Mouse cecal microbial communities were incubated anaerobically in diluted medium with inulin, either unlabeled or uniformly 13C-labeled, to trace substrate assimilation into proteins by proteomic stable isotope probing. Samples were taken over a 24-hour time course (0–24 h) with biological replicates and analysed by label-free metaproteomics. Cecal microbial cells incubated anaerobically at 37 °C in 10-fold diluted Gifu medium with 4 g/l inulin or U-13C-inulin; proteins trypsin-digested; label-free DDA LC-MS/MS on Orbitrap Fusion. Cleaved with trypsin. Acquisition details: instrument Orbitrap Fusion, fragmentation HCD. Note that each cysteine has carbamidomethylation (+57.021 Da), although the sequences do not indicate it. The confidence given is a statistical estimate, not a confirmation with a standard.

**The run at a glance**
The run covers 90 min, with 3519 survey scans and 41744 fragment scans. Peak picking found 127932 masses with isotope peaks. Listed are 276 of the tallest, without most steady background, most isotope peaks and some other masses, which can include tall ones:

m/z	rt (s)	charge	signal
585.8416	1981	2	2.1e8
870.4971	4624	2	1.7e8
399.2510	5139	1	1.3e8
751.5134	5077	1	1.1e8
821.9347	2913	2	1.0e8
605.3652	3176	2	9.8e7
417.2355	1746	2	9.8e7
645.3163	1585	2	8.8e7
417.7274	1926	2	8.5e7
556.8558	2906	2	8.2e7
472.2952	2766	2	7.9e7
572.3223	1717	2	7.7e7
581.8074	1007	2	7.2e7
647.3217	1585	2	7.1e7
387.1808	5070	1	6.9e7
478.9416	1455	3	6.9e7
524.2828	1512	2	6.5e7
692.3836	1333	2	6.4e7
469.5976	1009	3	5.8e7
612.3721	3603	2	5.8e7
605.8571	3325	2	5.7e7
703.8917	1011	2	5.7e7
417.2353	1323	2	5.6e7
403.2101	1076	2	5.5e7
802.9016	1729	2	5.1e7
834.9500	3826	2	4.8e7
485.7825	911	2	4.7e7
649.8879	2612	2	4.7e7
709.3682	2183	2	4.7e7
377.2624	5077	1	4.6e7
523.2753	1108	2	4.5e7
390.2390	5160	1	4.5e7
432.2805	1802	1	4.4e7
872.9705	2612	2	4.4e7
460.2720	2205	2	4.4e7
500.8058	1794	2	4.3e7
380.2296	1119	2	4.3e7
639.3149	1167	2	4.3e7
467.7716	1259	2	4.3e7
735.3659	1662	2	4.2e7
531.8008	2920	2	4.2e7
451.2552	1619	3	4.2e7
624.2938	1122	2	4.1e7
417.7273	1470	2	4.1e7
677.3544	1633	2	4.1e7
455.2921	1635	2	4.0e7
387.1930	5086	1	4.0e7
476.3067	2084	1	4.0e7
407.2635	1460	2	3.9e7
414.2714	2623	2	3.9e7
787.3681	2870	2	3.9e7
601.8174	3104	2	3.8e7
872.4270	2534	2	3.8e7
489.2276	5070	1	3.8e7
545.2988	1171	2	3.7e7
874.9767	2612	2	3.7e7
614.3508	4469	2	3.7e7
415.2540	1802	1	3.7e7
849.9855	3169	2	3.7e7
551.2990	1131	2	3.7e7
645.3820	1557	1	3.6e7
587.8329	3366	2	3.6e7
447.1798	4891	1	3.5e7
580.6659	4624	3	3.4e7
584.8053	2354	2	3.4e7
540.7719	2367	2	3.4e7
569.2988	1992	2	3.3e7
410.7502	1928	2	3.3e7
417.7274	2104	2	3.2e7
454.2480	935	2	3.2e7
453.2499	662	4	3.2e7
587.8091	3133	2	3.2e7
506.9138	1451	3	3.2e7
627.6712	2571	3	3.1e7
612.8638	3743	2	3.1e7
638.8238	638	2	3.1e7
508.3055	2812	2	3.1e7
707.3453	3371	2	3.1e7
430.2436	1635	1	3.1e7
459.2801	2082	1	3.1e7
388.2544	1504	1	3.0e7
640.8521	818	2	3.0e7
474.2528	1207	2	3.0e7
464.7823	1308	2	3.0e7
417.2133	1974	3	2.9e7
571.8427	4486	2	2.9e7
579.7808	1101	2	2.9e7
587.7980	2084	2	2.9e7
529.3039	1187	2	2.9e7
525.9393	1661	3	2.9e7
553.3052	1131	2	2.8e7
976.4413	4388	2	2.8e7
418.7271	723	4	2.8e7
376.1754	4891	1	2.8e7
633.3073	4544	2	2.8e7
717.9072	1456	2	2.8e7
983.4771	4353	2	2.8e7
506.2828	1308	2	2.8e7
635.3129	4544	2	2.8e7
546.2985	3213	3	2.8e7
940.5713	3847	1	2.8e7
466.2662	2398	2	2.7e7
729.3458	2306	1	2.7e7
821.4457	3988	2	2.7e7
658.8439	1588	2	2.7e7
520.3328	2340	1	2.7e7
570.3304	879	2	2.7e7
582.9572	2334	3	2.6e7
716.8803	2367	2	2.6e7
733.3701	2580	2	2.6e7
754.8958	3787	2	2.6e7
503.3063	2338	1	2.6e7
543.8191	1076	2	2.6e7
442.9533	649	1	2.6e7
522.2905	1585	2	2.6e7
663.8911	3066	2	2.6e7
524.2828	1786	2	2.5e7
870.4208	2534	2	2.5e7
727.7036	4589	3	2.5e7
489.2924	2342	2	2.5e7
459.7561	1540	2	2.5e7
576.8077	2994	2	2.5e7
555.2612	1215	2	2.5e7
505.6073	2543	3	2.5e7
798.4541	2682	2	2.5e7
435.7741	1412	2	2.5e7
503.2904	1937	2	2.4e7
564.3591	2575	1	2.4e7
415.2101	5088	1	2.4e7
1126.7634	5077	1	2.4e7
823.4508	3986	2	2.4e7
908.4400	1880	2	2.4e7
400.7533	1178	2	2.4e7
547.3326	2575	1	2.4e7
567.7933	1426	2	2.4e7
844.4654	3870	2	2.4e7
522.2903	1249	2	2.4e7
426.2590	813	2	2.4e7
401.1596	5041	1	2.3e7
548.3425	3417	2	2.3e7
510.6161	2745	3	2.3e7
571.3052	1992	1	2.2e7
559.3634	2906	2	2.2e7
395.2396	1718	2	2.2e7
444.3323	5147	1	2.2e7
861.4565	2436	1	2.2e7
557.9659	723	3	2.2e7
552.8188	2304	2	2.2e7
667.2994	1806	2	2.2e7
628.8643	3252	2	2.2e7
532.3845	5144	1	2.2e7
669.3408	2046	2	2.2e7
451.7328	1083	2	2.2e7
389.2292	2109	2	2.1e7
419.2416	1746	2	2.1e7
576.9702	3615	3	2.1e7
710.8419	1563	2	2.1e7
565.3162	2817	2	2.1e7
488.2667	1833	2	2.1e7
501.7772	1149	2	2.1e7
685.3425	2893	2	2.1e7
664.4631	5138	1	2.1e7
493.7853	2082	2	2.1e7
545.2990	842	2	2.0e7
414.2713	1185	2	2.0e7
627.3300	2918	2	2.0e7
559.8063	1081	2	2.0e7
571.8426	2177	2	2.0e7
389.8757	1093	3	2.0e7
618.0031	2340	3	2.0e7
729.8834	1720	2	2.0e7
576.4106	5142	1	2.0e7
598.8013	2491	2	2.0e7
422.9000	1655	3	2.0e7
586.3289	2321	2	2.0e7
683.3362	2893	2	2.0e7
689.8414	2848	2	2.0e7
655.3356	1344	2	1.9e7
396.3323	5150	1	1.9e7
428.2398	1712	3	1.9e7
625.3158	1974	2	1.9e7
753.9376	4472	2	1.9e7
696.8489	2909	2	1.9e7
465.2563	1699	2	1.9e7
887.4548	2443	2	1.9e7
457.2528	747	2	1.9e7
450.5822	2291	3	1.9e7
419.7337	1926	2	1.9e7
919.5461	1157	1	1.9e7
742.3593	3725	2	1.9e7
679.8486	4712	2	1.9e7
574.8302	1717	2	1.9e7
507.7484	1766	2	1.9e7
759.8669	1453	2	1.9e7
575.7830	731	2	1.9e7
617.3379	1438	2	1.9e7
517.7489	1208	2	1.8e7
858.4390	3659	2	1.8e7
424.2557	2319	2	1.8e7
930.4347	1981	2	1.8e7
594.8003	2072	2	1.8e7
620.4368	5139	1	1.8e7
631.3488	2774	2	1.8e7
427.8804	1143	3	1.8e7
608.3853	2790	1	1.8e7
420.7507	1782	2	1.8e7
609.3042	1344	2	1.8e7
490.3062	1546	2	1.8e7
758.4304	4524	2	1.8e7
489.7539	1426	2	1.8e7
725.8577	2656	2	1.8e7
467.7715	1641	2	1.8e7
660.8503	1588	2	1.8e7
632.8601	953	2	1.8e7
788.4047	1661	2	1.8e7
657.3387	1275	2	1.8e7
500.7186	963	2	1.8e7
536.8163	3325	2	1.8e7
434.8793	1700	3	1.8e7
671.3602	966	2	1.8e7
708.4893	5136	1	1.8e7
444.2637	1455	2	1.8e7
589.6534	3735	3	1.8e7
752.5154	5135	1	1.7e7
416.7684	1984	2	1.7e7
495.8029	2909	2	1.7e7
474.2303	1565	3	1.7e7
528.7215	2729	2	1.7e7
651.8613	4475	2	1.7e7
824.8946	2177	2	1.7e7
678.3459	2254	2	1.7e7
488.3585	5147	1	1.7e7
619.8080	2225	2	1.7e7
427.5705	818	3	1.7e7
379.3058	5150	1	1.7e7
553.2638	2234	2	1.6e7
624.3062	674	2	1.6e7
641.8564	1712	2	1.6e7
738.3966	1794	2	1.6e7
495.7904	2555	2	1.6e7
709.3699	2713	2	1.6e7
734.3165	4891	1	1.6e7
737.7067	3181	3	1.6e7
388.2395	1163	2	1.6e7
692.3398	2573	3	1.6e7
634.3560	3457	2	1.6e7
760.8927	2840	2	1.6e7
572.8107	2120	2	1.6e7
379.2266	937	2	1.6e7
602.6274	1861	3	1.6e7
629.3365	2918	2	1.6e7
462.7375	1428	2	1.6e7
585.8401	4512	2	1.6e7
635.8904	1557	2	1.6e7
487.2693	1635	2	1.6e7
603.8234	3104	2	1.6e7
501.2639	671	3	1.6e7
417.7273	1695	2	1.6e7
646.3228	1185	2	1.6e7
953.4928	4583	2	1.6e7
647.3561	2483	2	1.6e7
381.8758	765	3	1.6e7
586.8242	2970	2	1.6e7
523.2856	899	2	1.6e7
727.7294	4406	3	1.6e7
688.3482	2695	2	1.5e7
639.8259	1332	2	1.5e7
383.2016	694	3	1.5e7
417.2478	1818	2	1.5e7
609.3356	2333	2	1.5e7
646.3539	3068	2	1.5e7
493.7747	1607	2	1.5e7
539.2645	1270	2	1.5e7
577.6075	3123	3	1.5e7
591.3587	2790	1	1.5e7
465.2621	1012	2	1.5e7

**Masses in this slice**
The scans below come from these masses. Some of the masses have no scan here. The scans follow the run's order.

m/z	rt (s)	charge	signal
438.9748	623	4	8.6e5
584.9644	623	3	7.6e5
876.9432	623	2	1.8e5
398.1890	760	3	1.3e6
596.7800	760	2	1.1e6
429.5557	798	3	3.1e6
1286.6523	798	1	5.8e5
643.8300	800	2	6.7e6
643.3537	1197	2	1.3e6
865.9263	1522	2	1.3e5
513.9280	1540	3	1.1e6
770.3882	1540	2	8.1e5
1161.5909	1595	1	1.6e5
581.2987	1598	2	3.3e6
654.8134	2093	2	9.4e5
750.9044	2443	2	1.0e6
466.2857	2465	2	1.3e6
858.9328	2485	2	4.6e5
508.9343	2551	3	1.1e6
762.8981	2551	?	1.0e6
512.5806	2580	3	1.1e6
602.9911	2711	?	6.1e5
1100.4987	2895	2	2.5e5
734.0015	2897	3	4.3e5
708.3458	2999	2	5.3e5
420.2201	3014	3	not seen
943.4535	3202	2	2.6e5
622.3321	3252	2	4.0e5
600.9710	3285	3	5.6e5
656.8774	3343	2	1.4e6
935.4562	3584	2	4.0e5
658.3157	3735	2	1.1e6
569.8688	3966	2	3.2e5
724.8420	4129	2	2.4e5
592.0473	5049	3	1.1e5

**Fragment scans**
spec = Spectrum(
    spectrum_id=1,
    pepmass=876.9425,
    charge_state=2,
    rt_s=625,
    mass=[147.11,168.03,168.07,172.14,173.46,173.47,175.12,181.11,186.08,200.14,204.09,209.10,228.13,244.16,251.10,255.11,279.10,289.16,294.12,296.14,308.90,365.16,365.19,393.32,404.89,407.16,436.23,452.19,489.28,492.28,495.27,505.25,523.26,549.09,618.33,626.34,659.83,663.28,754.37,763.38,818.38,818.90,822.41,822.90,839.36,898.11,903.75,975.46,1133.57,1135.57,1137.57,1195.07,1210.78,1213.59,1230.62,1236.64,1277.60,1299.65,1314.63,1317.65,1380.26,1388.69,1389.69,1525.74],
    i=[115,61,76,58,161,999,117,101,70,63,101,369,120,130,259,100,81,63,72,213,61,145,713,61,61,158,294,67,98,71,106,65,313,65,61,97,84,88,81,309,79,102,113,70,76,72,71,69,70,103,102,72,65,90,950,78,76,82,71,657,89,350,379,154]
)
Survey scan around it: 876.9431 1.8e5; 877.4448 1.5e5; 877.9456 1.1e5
ID: VQHASPSGTYVHTVNR
Match confidence: confident
Ions assigned:
m/z 1230.62: y11
m/z 365.19: b3
m/z 1317.65: y12
m/z 1389.69: y13 M+1
m/z 209.10: int. HA
m/z 1388.69: y13
m/z 523.26: b5
m/z 763.38: y14^2
m/z 436.23: b4
m/z 296.14: int. HAS
m/z 1525.74: y14
m/z 228.13: b2
m/z 175.12: y1
m/z 495.27: a5
m/z 818.90: y15-NH3^2
m/z 181.11: int. HA-CO
m/z 489.28: y4
m/z 626.34: y5
m/z 1213.59: y11-NH3
m/z 1299.65: y12-H2O
m/z 754.37: y14-H2O^2
m/z 1133.57: y10
m/z 505.25: b5-H2O
m/z 289.16: y2
m/z 200.14: a2

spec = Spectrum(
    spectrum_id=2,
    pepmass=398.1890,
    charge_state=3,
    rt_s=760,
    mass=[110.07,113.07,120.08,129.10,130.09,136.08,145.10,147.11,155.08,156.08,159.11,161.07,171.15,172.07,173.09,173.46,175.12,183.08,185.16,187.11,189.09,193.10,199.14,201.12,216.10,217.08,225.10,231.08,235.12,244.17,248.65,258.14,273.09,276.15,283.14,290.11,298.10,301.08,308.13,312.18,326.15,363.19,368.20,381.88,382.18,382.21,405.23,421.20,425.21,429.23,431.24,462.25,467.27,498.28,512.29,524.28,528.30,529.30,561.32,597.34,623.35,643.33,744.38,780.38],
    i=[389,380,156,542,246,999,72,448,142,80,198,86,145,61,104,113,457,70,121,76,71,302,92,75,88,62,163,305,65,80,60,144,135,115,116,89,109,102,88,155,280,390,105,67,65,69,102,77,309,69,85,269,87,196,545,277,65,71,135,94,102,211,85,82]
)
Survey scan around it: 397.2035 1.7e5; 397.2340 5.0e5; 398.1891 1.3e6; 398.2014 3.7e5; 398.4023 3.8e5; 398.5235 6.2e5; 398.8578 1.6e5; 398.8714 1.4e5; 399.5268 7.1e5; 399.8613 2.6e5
ID: NGYNTMISHR
Match confidence: confident
Ions assigned:
m/z 136.08: imm Y
m/z 512.29: y4
m/z 175.12: y1
m/z 110.07: imm H
m/z 643.33: y5
m/z 312.18: y2
m/z 744.38: y6
m/z 421.20: y7-NH3^2
m/z 382.18: y3-NH3
m/z 172.07: b2

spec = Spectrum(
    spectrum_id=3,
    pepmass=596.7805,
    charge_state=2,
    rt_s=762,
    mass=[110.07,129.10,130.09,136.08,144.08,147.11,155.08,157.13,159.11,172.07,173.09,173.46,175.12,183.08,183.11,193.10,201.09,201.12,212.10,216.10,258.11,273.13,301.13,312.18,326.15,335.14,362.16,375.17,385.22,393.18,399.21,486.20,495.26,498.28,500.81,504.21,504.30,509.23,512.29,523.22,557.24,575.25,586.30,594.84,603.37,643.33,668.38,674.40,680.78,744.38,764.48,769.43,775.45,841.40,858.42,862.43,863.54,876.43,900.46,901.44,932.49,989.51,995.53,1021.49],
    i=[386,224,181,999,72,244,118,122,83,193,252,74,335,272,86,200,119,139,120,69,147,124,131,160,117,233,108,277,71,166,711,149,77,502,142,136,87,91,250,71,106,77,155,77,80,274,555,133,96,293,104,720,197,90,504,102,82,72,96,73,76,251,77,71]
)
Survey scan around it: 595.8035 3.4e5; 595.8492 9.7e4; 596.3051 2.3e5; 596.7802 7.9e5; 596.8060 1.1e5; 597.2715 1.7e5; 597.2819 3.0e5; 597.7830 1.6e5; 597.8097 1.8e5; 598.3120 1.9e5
Same neutral mass as scan 2, at another charge and at about the same time. The peaks in common include scan 2's b2, y1, y2, y4, y5 and y6.
ID: NGYNTMISHR
Match confidence: confident
Ions assigned:
m/z 136.08: imm Y
m/z 399.21: y3
m/z 858.42: y7
m/z 110.07: imm H
m/z 175.12: y1
m/z 744.38: y6
m/z 643.33: y5
m/z 512.29: y4
m/z 335.14: b3
m/z 172.07: b2
m/z 312.18: y2
m/z 841.40: y7-NH3
m/z 495.26: y4-NH3
m/z 144.08: a2
m/z 1021.49: y8
Probably co-isolated: EAGYTAVVSHR (2+), giving b2 201.09, b3 258.11, y4 498.28, y6 668.38, y7 769.43, y8 932.49, y9 989.51

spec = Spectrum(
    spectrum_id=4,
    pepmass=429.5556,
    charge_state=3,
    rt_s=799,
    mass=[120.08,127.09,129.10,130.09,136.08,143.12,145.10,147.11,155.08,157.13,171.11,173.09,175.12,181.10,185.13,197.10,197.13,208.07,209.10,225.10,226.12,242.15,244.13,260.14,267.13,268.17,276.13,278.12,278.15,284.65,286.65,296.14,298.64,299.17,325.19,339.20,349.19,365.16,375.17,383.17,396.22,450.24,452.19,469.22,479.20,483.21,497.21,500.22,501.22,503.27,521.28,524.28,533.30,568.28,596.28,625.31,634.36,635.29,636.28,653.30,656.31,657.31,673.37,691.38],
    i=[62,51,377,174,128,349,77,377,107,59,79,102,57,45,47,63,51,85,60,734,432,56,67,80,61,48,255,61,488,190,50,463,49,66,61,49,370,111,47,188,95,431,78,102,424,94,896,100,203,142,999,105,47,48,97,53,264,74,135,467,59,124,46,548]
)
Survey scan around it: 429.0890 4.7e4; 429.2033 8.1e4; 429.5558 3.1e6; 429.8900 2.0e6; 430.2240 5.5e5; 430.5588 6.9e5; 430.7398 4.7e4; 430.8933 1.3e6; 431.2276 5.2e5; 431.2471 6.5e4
ID: SHASNVGIATAMK
Match confidence: confident
Ions assigned:
m/z 521.28: y5
m/z 497.21: b5
m/z 225.10: b2
m/z 691.38: y7
m/z 278.15: y2
m/z 653.30: b7
m/z 296.14: b3
m/z 226.12: int. ATA-H2O
m/z 450.24: y4
m/z 479.20: b5-H2O
m/z 129.10: y1-H2O
m/z 147.11: y1
m/z 349.19: y3
m/z 143.12: int. GI-CO
m/z 634.36: y6
m/z 383.17: b4
m/z 130.09: y1-NH3
m/z 503.27: y5-H2O
m/z 636.28: b7-NH3
m/z 365.16: b4-H2O
m/z 155.08: int. AT-H2O
m/z 469.22: a5
m/z 173.09: int. AT
m/z 596.28: b6
m/z 260.14: y2-H2O
m/z 171.11: int. GI
m/z 145.10: int. AT-CO
m/z 635.29: b7-H2O
m/z 244.13: int. ATA
m/z 197.10: a2
m/z 278.12: b3-H2O
m/z 209.10: int. HA
m/z 157.13: int. IA-CO
m/z 242.15: int. GIA
m/z 625.31: a7
m/z 298.64: b6^2
m/z 568.28: a6
m/z 375.17: int. ATAM
m/z 185.13: int. IA
m/z 673.37: y7-H2O

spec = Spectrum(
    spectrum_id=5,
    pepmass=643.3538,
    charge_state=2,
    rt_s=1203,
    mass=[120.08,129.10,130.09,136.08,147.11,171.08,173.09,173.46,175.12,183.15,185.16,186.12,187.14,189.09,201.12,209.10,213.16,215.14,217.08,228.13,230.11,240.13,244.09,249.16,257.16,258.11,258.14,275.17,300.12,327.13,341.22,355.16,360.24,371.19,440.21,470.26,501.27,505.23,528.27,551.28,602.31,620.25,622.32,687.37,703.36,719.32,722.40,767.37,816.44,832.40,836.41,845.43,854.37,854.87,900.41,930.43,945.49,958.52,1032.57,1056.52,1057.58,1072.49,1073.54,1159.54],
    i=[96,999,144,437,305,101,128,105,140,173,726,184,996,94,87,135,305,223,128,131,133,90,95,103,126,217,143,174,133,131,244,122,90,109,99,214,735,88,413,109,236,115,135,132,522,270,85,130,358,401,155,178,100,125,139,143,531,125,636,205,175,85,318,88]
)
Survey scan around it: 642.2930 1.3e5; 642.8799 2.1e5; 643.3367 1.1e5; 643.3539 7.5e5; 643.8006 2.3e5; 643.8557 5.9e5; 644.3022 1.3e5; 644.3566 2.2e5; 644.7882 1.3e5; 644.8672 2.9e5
ID: LVQEITTPEQK
Match confidence: confident
Ions assigned:
m/z 129.10: y1-H2O
m/z 501.27: y4
m/z 185.16: a2
m/z 945.49: y8
m/z 703.36: y6
m/z 528.27: y9-H2O^2
m/z 816.44: y7
m/z 1073.54: y9
m/z 213.16: b2
m/z 147.11: y1
m/z 341.22: b3
m/z 602.31: y5
m/z 470.26: b4
m/z 1056.52: y9-NH3
m/z 275.17: y2
m/z 130.09: y1-NH3
m/z 258.14: y2-NH3
m/z 257.16: y2-H2O
m/z 355.16: int. PEQ
m/z 371.19: int. QEI

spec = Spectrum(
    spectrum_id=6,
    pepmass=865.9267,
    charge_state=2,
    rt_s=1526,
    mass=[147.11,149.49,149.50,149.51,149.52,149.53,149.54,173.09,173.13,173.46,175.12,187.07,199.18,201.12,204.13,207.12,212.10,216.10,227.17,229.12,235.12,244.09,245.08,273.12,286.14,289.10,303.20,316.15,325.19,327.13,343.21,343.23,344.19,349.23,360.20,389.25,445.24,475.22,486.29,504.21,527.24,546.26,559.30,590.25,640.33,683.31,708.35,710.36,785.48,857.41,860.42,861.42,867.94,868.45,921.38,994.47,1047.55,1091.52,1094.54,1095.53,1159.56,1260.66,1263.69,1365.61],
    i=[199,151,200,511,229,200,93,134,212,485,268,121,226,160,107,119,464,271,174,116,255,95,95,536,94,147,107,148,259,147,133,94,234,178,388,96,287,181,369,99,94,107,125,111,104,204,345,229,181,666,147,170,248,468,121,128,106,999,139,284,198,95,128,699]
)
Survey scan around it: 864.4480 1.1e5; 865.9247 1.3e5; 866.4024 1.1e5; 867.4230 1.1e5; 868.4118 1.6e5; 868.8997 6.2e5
ID: TVDPNLPHPAVDDQGR
Match confidence: confident
Ions assigned:
m/z 1091.52: y10
m/z 857.41: y8
m/z 360.20: y3
m/z 708.35: y13^2
m/z 175.12: y1
m/z 325.19: int. PNL
m/z 173.13: a2
m/z 475.22: y4
m/z 201.12: b2
m/z 316.15: b3
m/z 327.13: int. DPN
m/z 994.47: y9
m/z 559.30: int. PNLPH
m/z 590.25: y5
m/z 546.26: y10^2
m/z 640.33: b6
m/z 527.24: b5
m/z 286.14: int. AVD

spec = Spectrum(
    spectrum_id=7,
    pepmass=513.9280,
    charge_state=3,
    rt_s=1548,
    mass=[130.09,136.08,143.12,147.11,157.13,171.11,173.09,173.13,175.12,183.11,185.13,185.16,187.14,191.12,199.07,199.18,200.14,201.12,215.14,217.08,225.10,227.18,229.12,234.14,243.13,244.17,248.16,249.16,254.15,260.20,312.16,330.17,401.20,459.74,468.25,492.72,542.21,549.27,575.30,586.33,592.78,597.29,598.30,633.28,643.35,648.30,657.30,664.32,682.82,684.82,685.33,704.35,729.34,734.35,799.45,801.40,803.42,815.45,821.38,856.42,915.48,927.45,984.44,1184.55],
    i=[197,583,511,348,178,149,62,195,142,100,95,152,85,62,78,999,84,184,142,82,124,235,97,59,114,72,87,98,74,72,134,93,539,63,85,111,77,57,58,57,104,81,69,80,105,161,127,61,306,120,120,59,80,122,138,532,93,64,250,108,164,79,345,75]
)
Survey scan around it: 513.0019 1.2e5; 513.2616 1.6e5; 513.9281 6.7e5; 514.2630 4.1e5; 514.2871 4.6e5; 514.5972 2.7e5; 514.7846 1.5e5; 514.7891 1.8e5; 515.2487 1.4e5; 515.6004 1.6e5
ID: IIESIYSHEGYTK
Match confidence: confident
Ions assigned:
m/z 199.18: a2
m/z 136.08: imm Y
m/z 147.11: y1
m/z 984.44: y8
m/z 821.38: y7
m/z 227.18: b2
m/z 130.09: y1-NH3
m/z 648.30: y11-H2O^2
m/z 312.16: int. IES-H2O
m/z 657.30: y11^2
m/z 734.35: y6
m/z 492.72: y8^2
m/z 592.78: y10^2
m/z 330.17: int. IES
m/z 248.16: y2
m/z 468.25: y4
m/z 597.29: y5
m/z 1184.55: y10
m/z 549.27: y9^2

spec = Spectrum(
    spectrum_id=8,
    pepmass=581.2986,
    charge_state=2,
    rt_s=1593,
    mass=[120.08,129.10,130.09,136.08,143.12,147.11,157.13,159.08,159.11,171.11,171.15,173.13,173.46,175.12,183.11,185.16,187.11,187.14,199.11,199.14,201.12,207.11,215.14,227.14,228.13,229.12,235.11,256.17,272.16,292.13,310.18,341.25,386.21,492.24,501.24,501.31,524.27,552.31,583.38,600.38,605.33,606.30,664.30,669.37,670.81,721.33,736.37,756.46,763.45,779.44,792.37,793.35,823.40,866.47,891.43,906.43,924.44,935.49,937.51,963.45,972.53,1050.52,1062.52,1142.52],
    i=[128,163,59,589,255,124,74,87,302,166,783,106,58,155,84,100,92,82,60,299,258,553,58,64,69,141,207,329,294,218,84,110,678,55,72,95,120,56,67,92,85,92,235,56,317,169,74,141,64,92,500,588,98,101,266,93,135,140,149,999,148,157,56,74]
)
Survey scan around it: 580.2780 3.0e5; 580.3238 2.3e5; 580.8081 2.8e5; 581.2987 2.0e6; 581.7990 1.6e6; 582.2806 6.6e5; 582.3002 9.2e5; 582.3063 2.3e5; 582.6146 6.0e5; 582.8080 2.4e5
ID: IAAIEYDPNR
Match confidence: confident
Ions assigned:
m/z 386.21: y3
m/z 136.08: imm Y
m/z 793.35: y6
m/z 256.17: b3
m/z 664.30: y5
m/z 175.12: y1
m/z 906.43: y7
m/z 157.13: a2
m/z 501.24: y4

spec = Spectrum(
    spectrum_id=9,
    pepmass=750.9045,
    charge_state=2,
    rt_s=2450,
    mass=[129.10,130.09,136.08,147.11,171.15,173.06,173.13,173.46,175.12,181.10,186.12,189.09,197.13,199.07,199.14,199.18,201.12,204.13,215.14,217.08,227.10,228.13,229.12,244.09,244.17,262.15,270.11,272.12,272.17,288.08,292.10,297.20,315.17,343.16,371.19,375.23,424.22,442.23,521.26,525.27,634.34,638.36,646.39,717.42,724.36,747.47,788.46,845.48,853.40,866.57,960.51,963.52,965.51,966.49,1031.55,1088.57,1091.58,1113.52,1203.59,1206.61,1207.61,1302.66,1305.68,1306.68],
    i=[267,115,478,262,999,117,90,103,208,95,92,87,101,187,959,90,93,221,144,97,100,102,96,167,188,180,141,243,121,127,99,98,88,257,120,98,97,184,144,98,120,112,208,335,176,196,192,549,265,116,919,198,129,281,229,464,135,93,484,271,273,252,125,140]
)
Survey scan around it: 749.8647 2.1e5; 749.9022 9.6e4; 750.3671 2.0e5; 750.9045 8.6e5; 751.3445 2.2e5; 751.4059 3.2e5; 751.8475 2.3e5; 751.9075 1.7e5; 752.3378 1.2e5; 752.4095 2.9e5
ID: VVVDGAN(+0.98)GAASALISR
Match confidence: confident
Ions assigned:
m/z 171.15: a2
m/z 199.14: b2
m/z 960.51: y10
m/z 845.48: y9
m/z 1203.59: y13
m/z 1088.57: y12
m/z 717.42: y7
m/z 343.16: int. VDGA
m/z 1302.66: y14
m/z 272.12: int. VDG
m/z 1031.55: y11
m/z 646.39: y6
m/z 175.12: y1
m/z 788.46: y8
m/z 262.15: y2
m/z 244.09: int. DGA
m/z 371.19: int. VVDG
m/z 173.06: int. DG
m/z 375.23: y3
m/z 201.12: int. IS
m/z 173.13: int. IS-CO

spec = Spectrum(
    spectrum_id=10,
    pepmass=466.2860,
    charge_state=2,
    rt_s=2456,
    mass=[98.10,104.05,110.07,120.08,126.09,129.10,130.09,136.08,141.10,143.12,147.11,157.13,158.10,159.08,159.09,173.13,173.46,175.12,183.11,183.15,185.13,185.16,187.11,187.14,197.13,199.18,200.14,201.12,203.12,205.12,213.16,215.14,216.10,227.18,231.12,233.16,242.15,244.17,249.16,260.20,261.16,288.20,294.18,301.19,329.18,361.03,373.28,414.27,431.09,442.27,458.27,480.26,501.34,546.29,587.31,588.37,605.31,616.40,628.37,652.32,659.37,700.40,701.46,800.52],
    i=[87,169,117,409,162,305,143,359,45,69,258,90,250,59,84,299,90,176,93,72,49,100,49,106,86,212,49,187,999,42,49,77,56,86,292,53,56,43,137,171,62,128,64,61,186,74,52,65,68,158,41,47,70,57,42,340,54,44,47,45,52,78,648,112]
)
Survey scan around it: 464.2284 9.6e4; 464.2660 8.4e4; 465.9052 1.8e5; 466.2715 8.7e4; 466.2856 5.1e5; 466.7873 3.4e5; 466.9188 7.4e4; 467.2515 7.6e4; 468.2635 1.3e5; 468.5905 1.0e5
ID: MVISGALLK
Match confidence: likely
Also possible: MVISGAILK - unlikely
The sequence fits with Ile and with Leu.
Ions assigned, assuming the first:
m/z 203.12: a2
m/z 701.46: y7
m/z 588.37: y6
m/z 129.10: y1-H2O
m/z 231.12: b2
m/z 147.11: y1
m/z 329.18: int. ISGA
m/z 260.20: y2
m/z 104.05: imm M
m/z 130.09: y1-NH3
m/z 800.52: y8
m/z 501.34: y5
m/z 216.10: int. SGA
m/z 242.15: int. GAL
m/z 373.28: y3

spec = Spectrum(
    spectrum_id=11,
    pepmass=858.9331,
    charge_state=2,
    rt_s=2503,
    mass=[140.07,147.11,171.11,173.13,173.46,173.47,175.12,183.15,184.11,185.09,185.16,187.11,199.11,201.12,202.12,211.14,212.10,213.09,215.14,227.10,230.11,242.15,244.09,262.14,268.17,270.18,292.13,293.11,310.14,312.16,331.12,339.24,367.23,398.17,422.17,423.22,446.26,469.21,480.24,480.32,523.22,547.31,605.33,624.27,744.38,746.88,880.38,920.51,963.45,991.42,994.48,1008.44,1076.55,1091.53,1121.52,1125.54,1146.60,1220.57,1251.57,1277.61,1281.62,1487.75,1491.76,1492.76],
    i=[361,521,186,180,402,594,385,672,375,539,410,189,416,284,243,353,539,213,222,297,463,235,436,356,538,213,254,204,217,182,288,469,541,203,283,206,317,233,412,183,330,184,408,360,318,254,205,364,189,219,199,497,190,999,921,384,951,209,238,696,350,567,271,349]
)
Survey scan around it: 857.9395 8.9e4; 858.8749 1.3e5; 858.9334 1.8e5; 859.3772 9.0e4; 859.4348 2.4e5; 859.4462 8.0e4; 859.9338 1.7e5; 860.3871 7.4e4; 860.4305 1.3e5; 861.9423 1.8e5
ID: QTPLGVIQQQTTCDK
Match confidence: confident
Ions assigned:
m/z 1121.52: y9
m/z 1277.61: y11
m/z 1487.75: y13
m/z 367.23: int. PLGV
m/z 212.10: b2-H2O
m/z 268.17: int. PLG
m/z 147.11: y1
m/z 1008.44: y8
m/z 230.11: b2
m/z 480.24: b5-NH3
m/z 624.27: y5
m/z 262.14: y2
m/z 523.22: y4
m/z 744.38: y13^2
m/z 422.17: y3
m/z 202.12: a2
m/z 991.42: y8-NH3
m/z 310.14: b3-NH3
m/z 213.09: b2-NH3
m/z 270.18: int. LGV
m/z 423.22: b4-NH3
m/z 880.38: y7
m/z 480.32: int. PLGVI

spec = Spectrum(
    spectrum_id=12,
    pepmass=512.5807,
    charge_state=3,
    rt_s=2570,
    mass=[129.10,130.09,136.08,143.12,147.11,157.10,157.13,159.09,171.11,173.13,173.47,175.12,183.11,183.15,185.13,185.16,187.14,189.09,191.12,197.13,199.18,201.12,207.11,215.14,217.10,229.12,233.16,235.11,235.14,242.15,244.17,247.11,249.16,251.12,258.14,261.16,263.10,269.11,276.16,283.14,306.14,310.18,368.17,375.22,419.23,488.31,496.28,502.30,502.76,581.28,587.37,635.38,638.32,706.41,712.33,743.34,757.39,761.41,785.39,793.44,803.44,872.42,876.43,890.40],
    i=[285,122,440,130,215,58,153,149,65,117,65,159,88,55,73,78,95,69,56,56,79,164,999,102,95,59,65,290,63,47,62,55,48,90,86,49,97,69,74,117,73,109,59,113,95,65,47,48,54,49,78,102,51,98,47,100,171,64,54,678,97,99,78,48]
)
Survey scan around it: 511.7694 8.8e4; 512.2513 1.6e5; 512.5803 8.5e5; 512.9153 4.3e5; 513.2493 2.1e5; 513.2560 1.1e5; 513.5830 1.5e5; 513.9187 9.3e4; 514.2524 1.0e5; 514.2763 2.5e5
ID: no reliable match

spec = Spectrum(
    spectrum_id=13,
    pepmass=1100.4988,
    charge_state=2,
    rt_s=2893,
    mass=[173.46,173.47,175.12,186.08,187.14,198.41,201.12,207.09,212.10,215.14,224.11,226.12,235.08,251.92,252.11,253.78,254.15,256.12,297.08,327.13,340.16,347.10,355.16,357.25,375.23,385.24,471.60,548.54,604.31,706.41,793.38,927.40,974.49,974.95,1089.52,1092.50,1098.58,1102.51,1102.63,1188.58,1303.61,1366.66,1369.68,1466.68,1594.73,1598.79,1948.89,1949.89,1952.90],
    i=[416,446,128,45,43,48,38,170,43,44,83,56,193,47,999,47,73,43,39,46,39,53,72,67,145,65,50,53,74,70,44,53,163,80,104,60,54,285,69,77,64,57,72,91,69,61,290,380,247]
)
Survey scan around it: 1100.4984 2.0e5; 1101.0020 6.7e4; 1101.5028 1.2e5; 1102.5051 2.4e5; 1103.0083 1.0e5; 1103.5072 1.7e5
ID: HNPQEQYDVDQLENDLSR
Match confidence: confident
Ions assigned:
m/z 252.11: b2
m/z 1949.89: y16 M+1
m/z 1948.89: y16
m/z 235.08: b2-NH3
m/z 974.49: y8
m/z 375.23: y3
m/z 175.12: y1
m/z 1089.52: y9
m/z 1466.68: y12
m/z 224.11: a2
m/z 974.95: y16^2
m/z 1188.58: y10
m/z 604.31: y5
m/z 355.16: int. PQE
m/z 1594.73: y13
m/z 1303.61: y11
m/z 226.12: int. PQ
m/z 212.10: int. NP
m/z 340.16: int. NPQ
m/z 201.12: int. LS

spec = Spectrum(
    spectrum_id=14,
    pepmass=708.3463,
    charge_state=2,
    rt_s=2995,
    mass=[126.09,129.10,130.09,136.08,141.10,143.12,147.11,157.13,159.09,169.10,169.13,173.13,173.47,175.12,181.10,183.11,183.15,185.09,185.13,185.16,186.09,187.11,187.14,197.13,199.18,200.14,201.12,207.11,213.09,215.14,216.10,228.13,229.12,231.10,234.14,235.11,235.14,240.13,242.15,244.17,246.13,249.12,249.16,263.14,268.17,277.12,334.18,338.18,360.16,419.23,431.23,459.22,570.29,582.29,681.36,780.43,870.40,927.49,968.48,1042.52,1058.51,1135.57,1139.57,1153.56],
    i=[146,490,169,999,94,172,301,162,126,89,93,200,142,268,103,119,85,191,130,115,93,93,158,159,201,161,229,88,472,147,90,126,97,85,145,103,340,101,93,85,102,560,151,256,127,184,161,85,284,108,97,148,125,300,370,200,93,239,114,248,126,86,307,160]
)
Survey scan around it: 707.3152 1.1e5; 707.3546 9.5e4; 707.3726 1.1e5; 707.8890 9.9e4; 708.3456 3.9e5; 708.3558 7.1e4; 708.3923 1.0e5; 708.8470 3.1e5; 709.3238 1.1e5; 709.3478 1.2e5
ID: FEPDFVVYNASK
Match confidence: confident
Ions assigned:
m/z 136.08: imm Y
m/z 249.12: a2
m/z 129.10: y1-H2O
m/z 681.36: y6
m/z 1139.57: y10
m/z 147.11: y1
m/z 582.29: y5
m/z 360.16: int. PDF
m/z 1042.52: y9
m/z 927.49: y8
m/z 780.43: y7
m/z 277.12: b2
m/z 130.09: y1-NH3
m/z 459.22: int. PDFV
m/z 234.14: y2
m/z 570.29: y10^2
m/z 419.23: y4

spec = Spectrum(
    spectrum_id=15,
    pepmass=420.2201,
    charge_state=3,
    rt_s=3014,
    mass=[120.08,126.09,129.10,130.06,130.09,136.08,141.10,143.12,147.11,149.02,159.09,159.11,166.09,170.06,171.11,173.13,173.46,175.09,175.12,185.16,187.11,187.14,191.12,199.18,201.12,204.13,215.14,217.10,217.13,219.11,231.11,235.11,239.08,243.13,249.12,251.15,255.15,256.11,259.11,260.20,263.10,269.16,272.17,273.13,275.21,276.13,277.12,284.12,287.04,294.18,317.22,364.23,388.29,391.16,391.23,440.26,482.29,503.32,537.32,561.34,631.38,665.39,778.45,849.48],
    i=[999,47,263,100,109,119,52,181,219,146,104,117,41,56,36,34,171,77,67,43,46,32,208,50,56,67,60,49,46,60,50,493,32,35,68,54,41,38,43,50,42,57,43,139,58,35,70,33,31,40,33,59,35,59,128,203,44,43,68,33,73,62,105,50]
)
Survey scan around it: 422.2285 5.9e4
ID: DFFAFQDIKK
Match confidence: confident
Ions assigned:
m/z 120.08: imm F
m/z 235.11: a2
m/z 129.10: y1-H2O
m/z 147.11: y1
m/z 130.09: y1-NH3
m/z 778.45: y6
m/z 631.38: y5
m/z 391.16: int. FQD
m/z 275.21: y2
m/z 849.48: y7
m/z 503.32: y4
m/z 263.10: b2
m/z 388.29: y3

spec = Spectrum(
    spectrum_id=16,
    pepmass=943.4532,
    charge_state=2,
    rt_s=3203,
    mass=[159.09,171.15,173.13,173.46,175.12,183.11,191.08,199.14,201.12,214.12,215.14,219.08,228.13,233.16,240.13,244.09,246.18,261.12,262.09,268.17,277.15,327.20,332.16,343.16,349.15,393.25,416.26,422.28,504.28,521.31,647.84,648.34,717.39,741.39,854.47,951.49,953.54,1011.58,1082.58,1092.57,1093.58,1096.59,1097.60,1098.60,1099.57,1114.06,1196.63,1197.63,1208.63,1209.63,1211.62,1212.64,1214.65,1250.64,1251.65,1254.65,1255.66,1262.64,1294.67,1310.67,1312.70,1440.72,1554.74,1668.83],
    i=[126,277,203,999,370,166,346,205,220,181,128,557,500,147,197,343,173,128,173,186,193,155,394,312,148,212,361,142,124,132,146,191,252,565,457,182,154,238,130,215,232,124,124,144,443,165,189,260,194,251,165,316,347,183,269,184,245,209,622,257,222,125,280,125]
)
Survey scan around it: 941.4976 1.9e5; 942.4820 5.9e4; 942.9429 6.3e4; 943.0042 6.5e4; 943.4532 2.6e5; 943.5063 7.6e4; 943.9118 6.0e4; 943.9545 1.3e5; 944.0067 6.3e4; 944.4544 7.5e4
ID: M(+15.99)ALDENNEVIGYQFVK
Match confidence: confident
Ions assigned:
m/z 741.39: y6
m/z 219.08: b2
m/z 854.47: y7
m/z 332.16: b3
m/z 191.08: a2
m/z 343.16: int. NEV
m/z 1554.74: y13
m/z 1197.63: y10 M+1
m/z 1310.67: y11
m/z 393.25: y3
m/z 1196.63: y10
m/z 268.17: b3-CH4SO
m/z 246.18: y2
m/z 953.54: y8
m/z 349.15: int. GYQ
m/z 521.31: y4
m/z 1082.58: y9
m/z 504.28: y4-NH3

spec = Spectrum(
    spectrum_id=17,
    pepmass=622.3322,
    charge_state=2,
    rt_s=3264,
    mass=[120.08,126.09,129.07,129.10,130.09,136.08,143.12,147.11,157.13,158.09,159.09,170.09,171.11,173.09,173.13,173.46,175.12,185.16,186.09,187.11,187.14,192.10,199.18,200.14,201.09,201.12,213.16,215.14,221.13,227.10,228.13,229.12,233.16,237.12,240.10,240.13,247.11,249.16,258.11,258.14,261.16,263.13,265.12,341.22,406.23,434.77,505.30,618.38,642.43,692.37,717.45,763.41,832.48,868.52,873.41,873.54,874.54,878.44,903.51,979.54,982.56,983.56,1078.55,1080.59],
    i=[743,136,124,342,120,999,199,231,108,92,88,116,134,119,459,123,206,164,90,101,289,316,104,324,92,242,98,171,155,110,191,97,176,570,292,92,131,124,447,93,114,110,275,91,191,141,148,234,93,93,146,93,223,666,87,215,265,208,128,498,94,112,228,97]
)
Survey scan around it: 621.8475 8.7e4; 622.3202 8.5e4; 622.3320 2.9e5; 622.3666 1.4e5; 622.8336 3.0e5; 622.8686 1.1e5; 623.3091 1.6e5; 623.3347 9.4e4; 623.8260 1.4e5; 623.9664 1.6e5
ID: YTFDVLVSATK
Match confidence: confident
Ions assigned:
m/z 136.08: imm Y
m/z 120.08: imm F
m/z 237.12: a2
m/z 979.54: y9
m/z 129.10: y1-H2O
m/z 265.12: b2
m/z 618.38: y6
m/z 147.11: y1
m/z 832.48: y8
m/z 406.23: y4
m/z 505.30: y5
m/z 717.45: y7
m/z 247.11: b2-H2O
m/z 130.09: y1-NH3
m/z 1080.59: y10
m/z 258.14: int. VSA
m/z 240.13: int. VSA-H2O

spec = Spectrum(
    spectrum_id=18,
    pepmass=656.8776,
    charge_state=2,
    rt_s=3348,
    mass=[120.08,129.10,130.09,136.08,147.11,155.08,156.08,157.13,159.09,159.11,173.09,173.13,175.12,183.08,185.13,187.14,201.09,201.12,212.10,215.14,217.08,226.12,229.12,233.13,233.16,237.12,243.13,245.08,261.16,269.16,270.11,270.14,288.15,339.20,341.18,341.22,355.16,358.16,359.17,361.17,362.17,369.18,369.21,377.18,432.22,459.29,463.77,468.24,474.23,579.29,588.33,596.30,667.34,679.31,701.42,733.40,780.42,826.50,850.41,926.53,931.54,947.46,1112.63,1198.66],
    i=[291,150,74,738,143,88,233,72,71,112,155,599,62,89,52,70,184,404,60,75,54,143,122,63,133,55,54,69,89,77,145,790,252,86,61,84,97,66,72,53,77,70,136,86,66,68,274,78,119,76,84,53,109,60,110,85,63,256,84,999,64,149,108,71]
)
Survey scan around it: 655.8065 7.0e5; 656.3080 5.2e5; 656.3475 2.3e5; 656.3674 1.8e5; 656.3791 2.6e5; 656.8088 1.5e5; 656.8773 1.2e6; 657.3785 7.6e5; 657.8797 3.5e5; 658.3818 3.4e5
ID: SLSVPQIEQALK
Match confidence: confident
Ions assigned:
m/z 926.53: y8
m/z 270.14: b3-H2O
m/z 173.13: a2
m/z 201.12: b2
m/z 463.77: y8^2
m/z 288.15: b3
m/z 129.10: y1-H2O
m/z 147.11: y1
m/z 226.12: int. PQ
m/z 369.21: b4-H2O
m/z 701.42: y6
m/z 667.34: int. PQIEQA
m/z 1112.63: y10
m/z 339.20: int. PQI
m/z 588.33: y5
m/z 468.24: int. PQIE
m/z 215.14: int. IE-CO
m/z 130.09: y1-NH3
m/z 157.13: int. AL-CO
m/z 459.29: y4
m/z 243.13: int. IE
m/z 596.30: int. PQIEQ
m/z 185.13: int. AL

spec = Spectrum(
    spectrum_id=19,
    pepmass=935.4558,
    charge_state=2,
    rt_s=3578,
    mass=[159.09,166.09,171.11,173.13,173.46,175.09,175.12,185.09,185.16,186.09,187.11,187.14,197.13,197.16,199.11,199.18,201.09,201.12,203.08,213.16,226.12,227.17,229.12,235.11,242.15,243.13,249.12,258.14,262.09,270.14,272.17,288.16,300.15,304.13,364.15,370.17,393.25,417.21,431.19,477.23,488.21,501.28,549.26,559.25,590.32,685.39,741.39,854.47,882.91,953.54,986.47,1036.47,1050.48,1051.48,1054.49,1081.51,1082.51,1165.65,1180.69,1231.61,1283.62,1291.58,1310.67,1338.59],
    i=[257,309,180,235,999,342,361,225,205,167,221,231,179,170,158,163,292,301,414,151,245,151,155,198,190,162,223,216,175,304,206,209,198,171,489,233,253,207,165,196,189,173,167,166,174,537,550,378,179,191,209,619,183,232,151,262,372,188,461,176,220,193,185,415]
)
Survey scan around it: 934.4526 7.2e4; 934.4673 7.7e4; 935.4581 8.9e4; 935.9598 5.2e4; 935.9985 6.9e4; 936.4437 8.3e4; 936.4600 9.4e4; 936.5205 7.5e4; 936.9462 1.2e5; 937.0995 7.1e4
Against scan 16, this peptide measures about 15.99 Da lighter. The peaks in common include that scan's y3, y6, y7, y8 and y11. Moved by the same mass: that scan's b2 to 203.08.
ID: MALDENNEVIGYQFVK
Match confidence: probable
Ions assigned:
m/z 741.39: y6
m/z 203.08: b2
m/z 854.47: y7
m/z 175.09: a2
m/z 393.25: y3
m/z 953.54: y8
m/z 1310.67: y11
m/z 431.19: b4

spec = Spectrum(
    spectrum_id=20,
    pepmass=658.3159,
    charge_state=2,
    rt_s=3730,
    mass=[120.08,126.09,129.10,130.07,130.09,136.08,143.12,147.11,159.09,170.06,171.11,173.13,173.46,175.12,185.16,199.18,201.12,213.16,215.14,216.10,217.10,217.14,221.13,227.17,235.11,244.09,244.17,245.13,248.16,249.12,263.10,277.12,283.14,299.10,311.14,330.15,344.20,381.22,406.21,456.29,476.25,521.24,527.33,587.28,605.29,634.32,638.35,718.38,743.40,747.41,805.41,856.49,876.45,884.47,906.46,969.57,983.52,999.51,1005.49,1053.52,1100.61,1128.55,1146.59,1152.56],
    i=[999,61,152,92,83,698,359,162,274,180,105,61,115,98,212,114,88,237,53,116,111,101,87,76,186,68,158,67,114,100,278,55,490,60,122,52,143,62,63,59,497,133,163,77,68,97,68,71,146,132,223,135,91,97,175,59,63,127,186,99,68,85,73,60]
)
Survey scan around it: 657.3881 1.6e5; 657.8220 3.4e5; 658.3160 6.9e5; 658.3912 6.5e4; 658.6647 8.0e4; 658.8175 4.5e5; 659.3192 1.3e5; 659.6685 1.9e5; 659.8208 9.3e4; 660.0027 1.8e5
ID: FDFTSLEPMTK
Match confidence: confident
Ions assigned:
m/z 120.08: imm F
m/z 476.25: y4
m/z 263.10: b2
m/z 805.41: y7
m/z 235.11: a2
m/z 906.46: y8
m/z 147.11: y1
m/z 129.10: y1-H2O
m/z 248.16: y2
m/z 1053.52: y9
m/z 130.09: y1-NH3
m/z 587.28: y5-H2O
m/z 718.38: y6
m/z 605.29: y5
m/z 330.15: int. PMT
Probably co-isolated: LVMLLTDAPAIR (2+), giving y1 175.12, b2 213.16, b3 344.20, y4 456.29, y5 527.33, y7 743.40, y8 856.49, y9 969.57, y10 1100.61

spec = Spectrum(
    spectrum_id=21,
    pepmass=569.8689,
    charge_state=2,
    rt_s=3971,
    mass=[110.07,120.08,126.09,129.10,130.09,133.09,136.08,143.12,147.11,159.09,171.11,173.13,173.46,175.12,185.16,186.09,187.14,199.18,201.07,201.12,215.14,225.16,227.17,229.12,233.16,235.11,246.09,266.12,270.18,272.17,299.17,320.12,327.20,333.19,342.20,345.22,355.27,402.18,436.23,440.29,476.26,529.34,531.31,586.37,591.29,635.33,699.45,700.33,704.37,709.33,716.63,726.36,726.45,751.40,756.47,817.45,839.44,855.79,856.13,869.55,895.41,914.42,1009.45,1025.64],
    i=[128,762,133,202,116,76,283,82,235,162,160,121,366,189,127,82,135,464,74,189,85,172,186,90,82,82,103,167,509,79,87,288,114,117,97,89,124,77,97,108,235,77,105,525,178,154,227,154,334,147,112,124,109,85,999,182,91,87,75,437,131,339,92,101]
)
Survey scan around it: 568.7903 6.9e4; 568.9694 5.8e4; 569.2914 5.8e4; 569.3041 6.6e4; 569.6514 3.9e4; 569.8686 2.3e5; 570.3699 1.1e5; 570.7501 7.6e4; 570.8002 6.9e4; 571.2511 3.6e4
ID: LGVIGLGAIGIR
Match confidence: confident
Ions assigned:
m/z 756.47: y8
m/z 586.37: y6
m/z 270.18: b3
m/z 869.55: y9
m/z 699.45: y7
m/z 175.12: y1
m/z 171.11: b2
m/z 327.20: int. GVIG
m/z 440.29: b5
m/z 1025.64: y11
m/z 345.22: y3
m/z 299.17: int. GLGA
m/z 143.12: a2
m/z 529.34: y5

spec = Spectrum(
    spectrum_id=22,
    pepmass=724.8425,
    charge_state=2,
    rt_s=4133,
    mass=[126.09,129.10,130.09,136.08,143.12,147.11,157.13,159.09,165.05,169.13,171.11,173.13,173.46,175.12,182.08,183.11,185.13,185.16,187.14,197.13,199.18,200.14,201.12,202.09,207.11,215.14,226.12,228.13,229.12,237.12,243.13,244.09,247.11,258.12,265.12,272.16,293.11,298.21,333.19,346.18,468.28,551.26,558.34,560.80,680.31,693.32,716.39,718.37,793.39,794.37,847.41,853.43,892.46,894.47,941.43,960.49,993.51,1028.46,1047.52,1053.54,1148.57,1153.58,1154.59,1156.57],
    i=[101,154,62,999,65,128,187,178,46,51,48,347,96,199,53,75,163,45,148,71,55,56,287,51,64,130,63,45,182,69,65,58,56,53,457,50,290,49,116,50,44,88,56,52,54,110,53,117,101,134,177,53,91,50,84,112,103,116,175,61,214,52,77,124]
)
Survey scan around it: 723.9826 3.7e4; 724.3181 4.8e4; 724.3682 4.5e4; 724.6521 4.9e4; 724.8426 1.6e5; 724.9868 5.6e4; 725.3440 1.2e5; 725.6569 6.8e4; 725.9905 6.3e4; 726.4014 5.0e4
ID: YEYTVLESMWK
Match confidence: confident
Ions assigned:
m/z 136.08: imm Y
m/z 265.12: a2
m/z 293.11: b2
m/z 159.09: imm W
m/z 129.10: y1-H2O
m/z 147.11: y1
m/z 1156.57: y9
m/z 333.19: y2
m/z 993.51: y8
m/z 793.39: y6
m/z 892.46: y7
m/z 551.26: y4
m/z 130.09: y1-NH3
m/z 680.31: y5

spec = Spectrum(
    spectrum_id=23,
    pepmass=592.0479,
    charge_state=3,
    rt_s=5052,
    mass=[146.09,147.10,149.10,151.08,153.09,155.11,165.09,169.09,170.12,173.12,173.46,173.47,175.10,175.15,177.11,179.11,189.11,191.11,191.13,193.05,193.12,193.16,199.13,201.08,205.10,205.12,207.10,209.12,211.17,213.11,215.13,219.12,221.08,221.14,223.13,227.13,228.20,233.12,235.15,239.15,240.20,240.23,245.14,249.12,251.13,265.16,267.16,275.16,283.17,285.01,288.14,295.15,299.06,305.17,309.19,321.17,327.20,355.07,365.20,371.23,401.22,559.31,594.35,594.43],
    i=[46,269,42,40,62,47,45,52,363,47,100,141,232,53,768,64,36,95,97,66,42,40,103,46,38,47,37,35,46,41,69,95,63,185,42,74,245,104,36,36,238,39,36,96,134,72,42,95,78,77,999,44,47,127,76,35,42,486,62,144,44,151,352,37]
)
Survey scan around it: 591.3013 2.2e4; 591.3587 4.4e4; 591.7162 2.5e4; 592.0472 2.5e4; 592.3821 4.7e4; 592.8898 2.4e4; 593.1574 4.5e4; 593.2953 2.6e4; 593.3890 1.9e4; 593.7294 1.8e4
ID: unassigned

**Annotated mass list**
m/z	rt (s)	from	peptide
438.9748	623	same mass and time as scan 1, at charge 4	VQHASPSGTYVHTVNR
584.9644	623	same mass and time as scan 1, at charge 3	VQHASPSGTYVHTVNR
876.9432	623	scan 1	VQHASPSGTYVHTVNR
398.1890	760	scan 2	NGYNTMISHR
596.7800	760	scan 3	NGYNTMISHR
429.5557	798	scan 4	SHASNVGIATAMK
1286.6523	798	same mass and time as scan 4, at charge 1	SHASNVGIATAMK
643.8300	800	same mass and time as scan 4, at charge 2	SHASNVGIATAMK
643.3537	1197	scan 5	LVQEITTPEQK
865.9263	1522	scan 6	TVDPNLPHPAVDDQGR
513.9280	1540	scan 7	IIESIYSHEGYTK
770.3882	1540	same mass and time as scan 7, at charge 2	IIESIYSHEGYTK
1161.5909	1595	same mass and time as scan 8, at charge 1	IAAIEYDPNR
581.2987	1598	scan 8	IAAIEYDPNR
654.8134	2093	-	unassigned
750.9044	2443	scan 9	VVVDGAN(+0.98)GAASALISR
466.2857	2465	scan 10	MVISGALLK (I or L uncertain)
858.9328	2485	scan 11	QTPLGVIQQQTTCDK
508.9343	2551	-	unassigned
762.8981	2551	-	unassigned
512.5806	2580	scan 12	unassigned
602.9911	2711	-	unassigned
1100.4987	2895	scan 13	HNPQEQYDVDQLENDLSR
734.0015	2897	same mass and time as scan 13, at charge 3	HNPQEQYDVDQLENDLSR
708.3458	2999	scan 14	FEPDFVVYNASK
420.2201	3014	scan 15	DFFAFQDIKK
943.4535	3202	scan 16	M(+15.99)ALDENNEVIGYQFVK
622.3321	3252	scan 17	YTFDVLVSATK
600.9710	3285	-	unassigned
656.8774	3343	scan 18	SLSVPQIEQALK
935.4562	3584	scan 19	MALDENNEVIGYQFVK
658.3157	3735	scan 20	FDFTSLEPMTK
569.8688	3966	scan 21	LGVIGLGAIGIR
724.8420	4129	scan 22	YEYTVLESMWK
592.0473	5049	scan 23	unassigned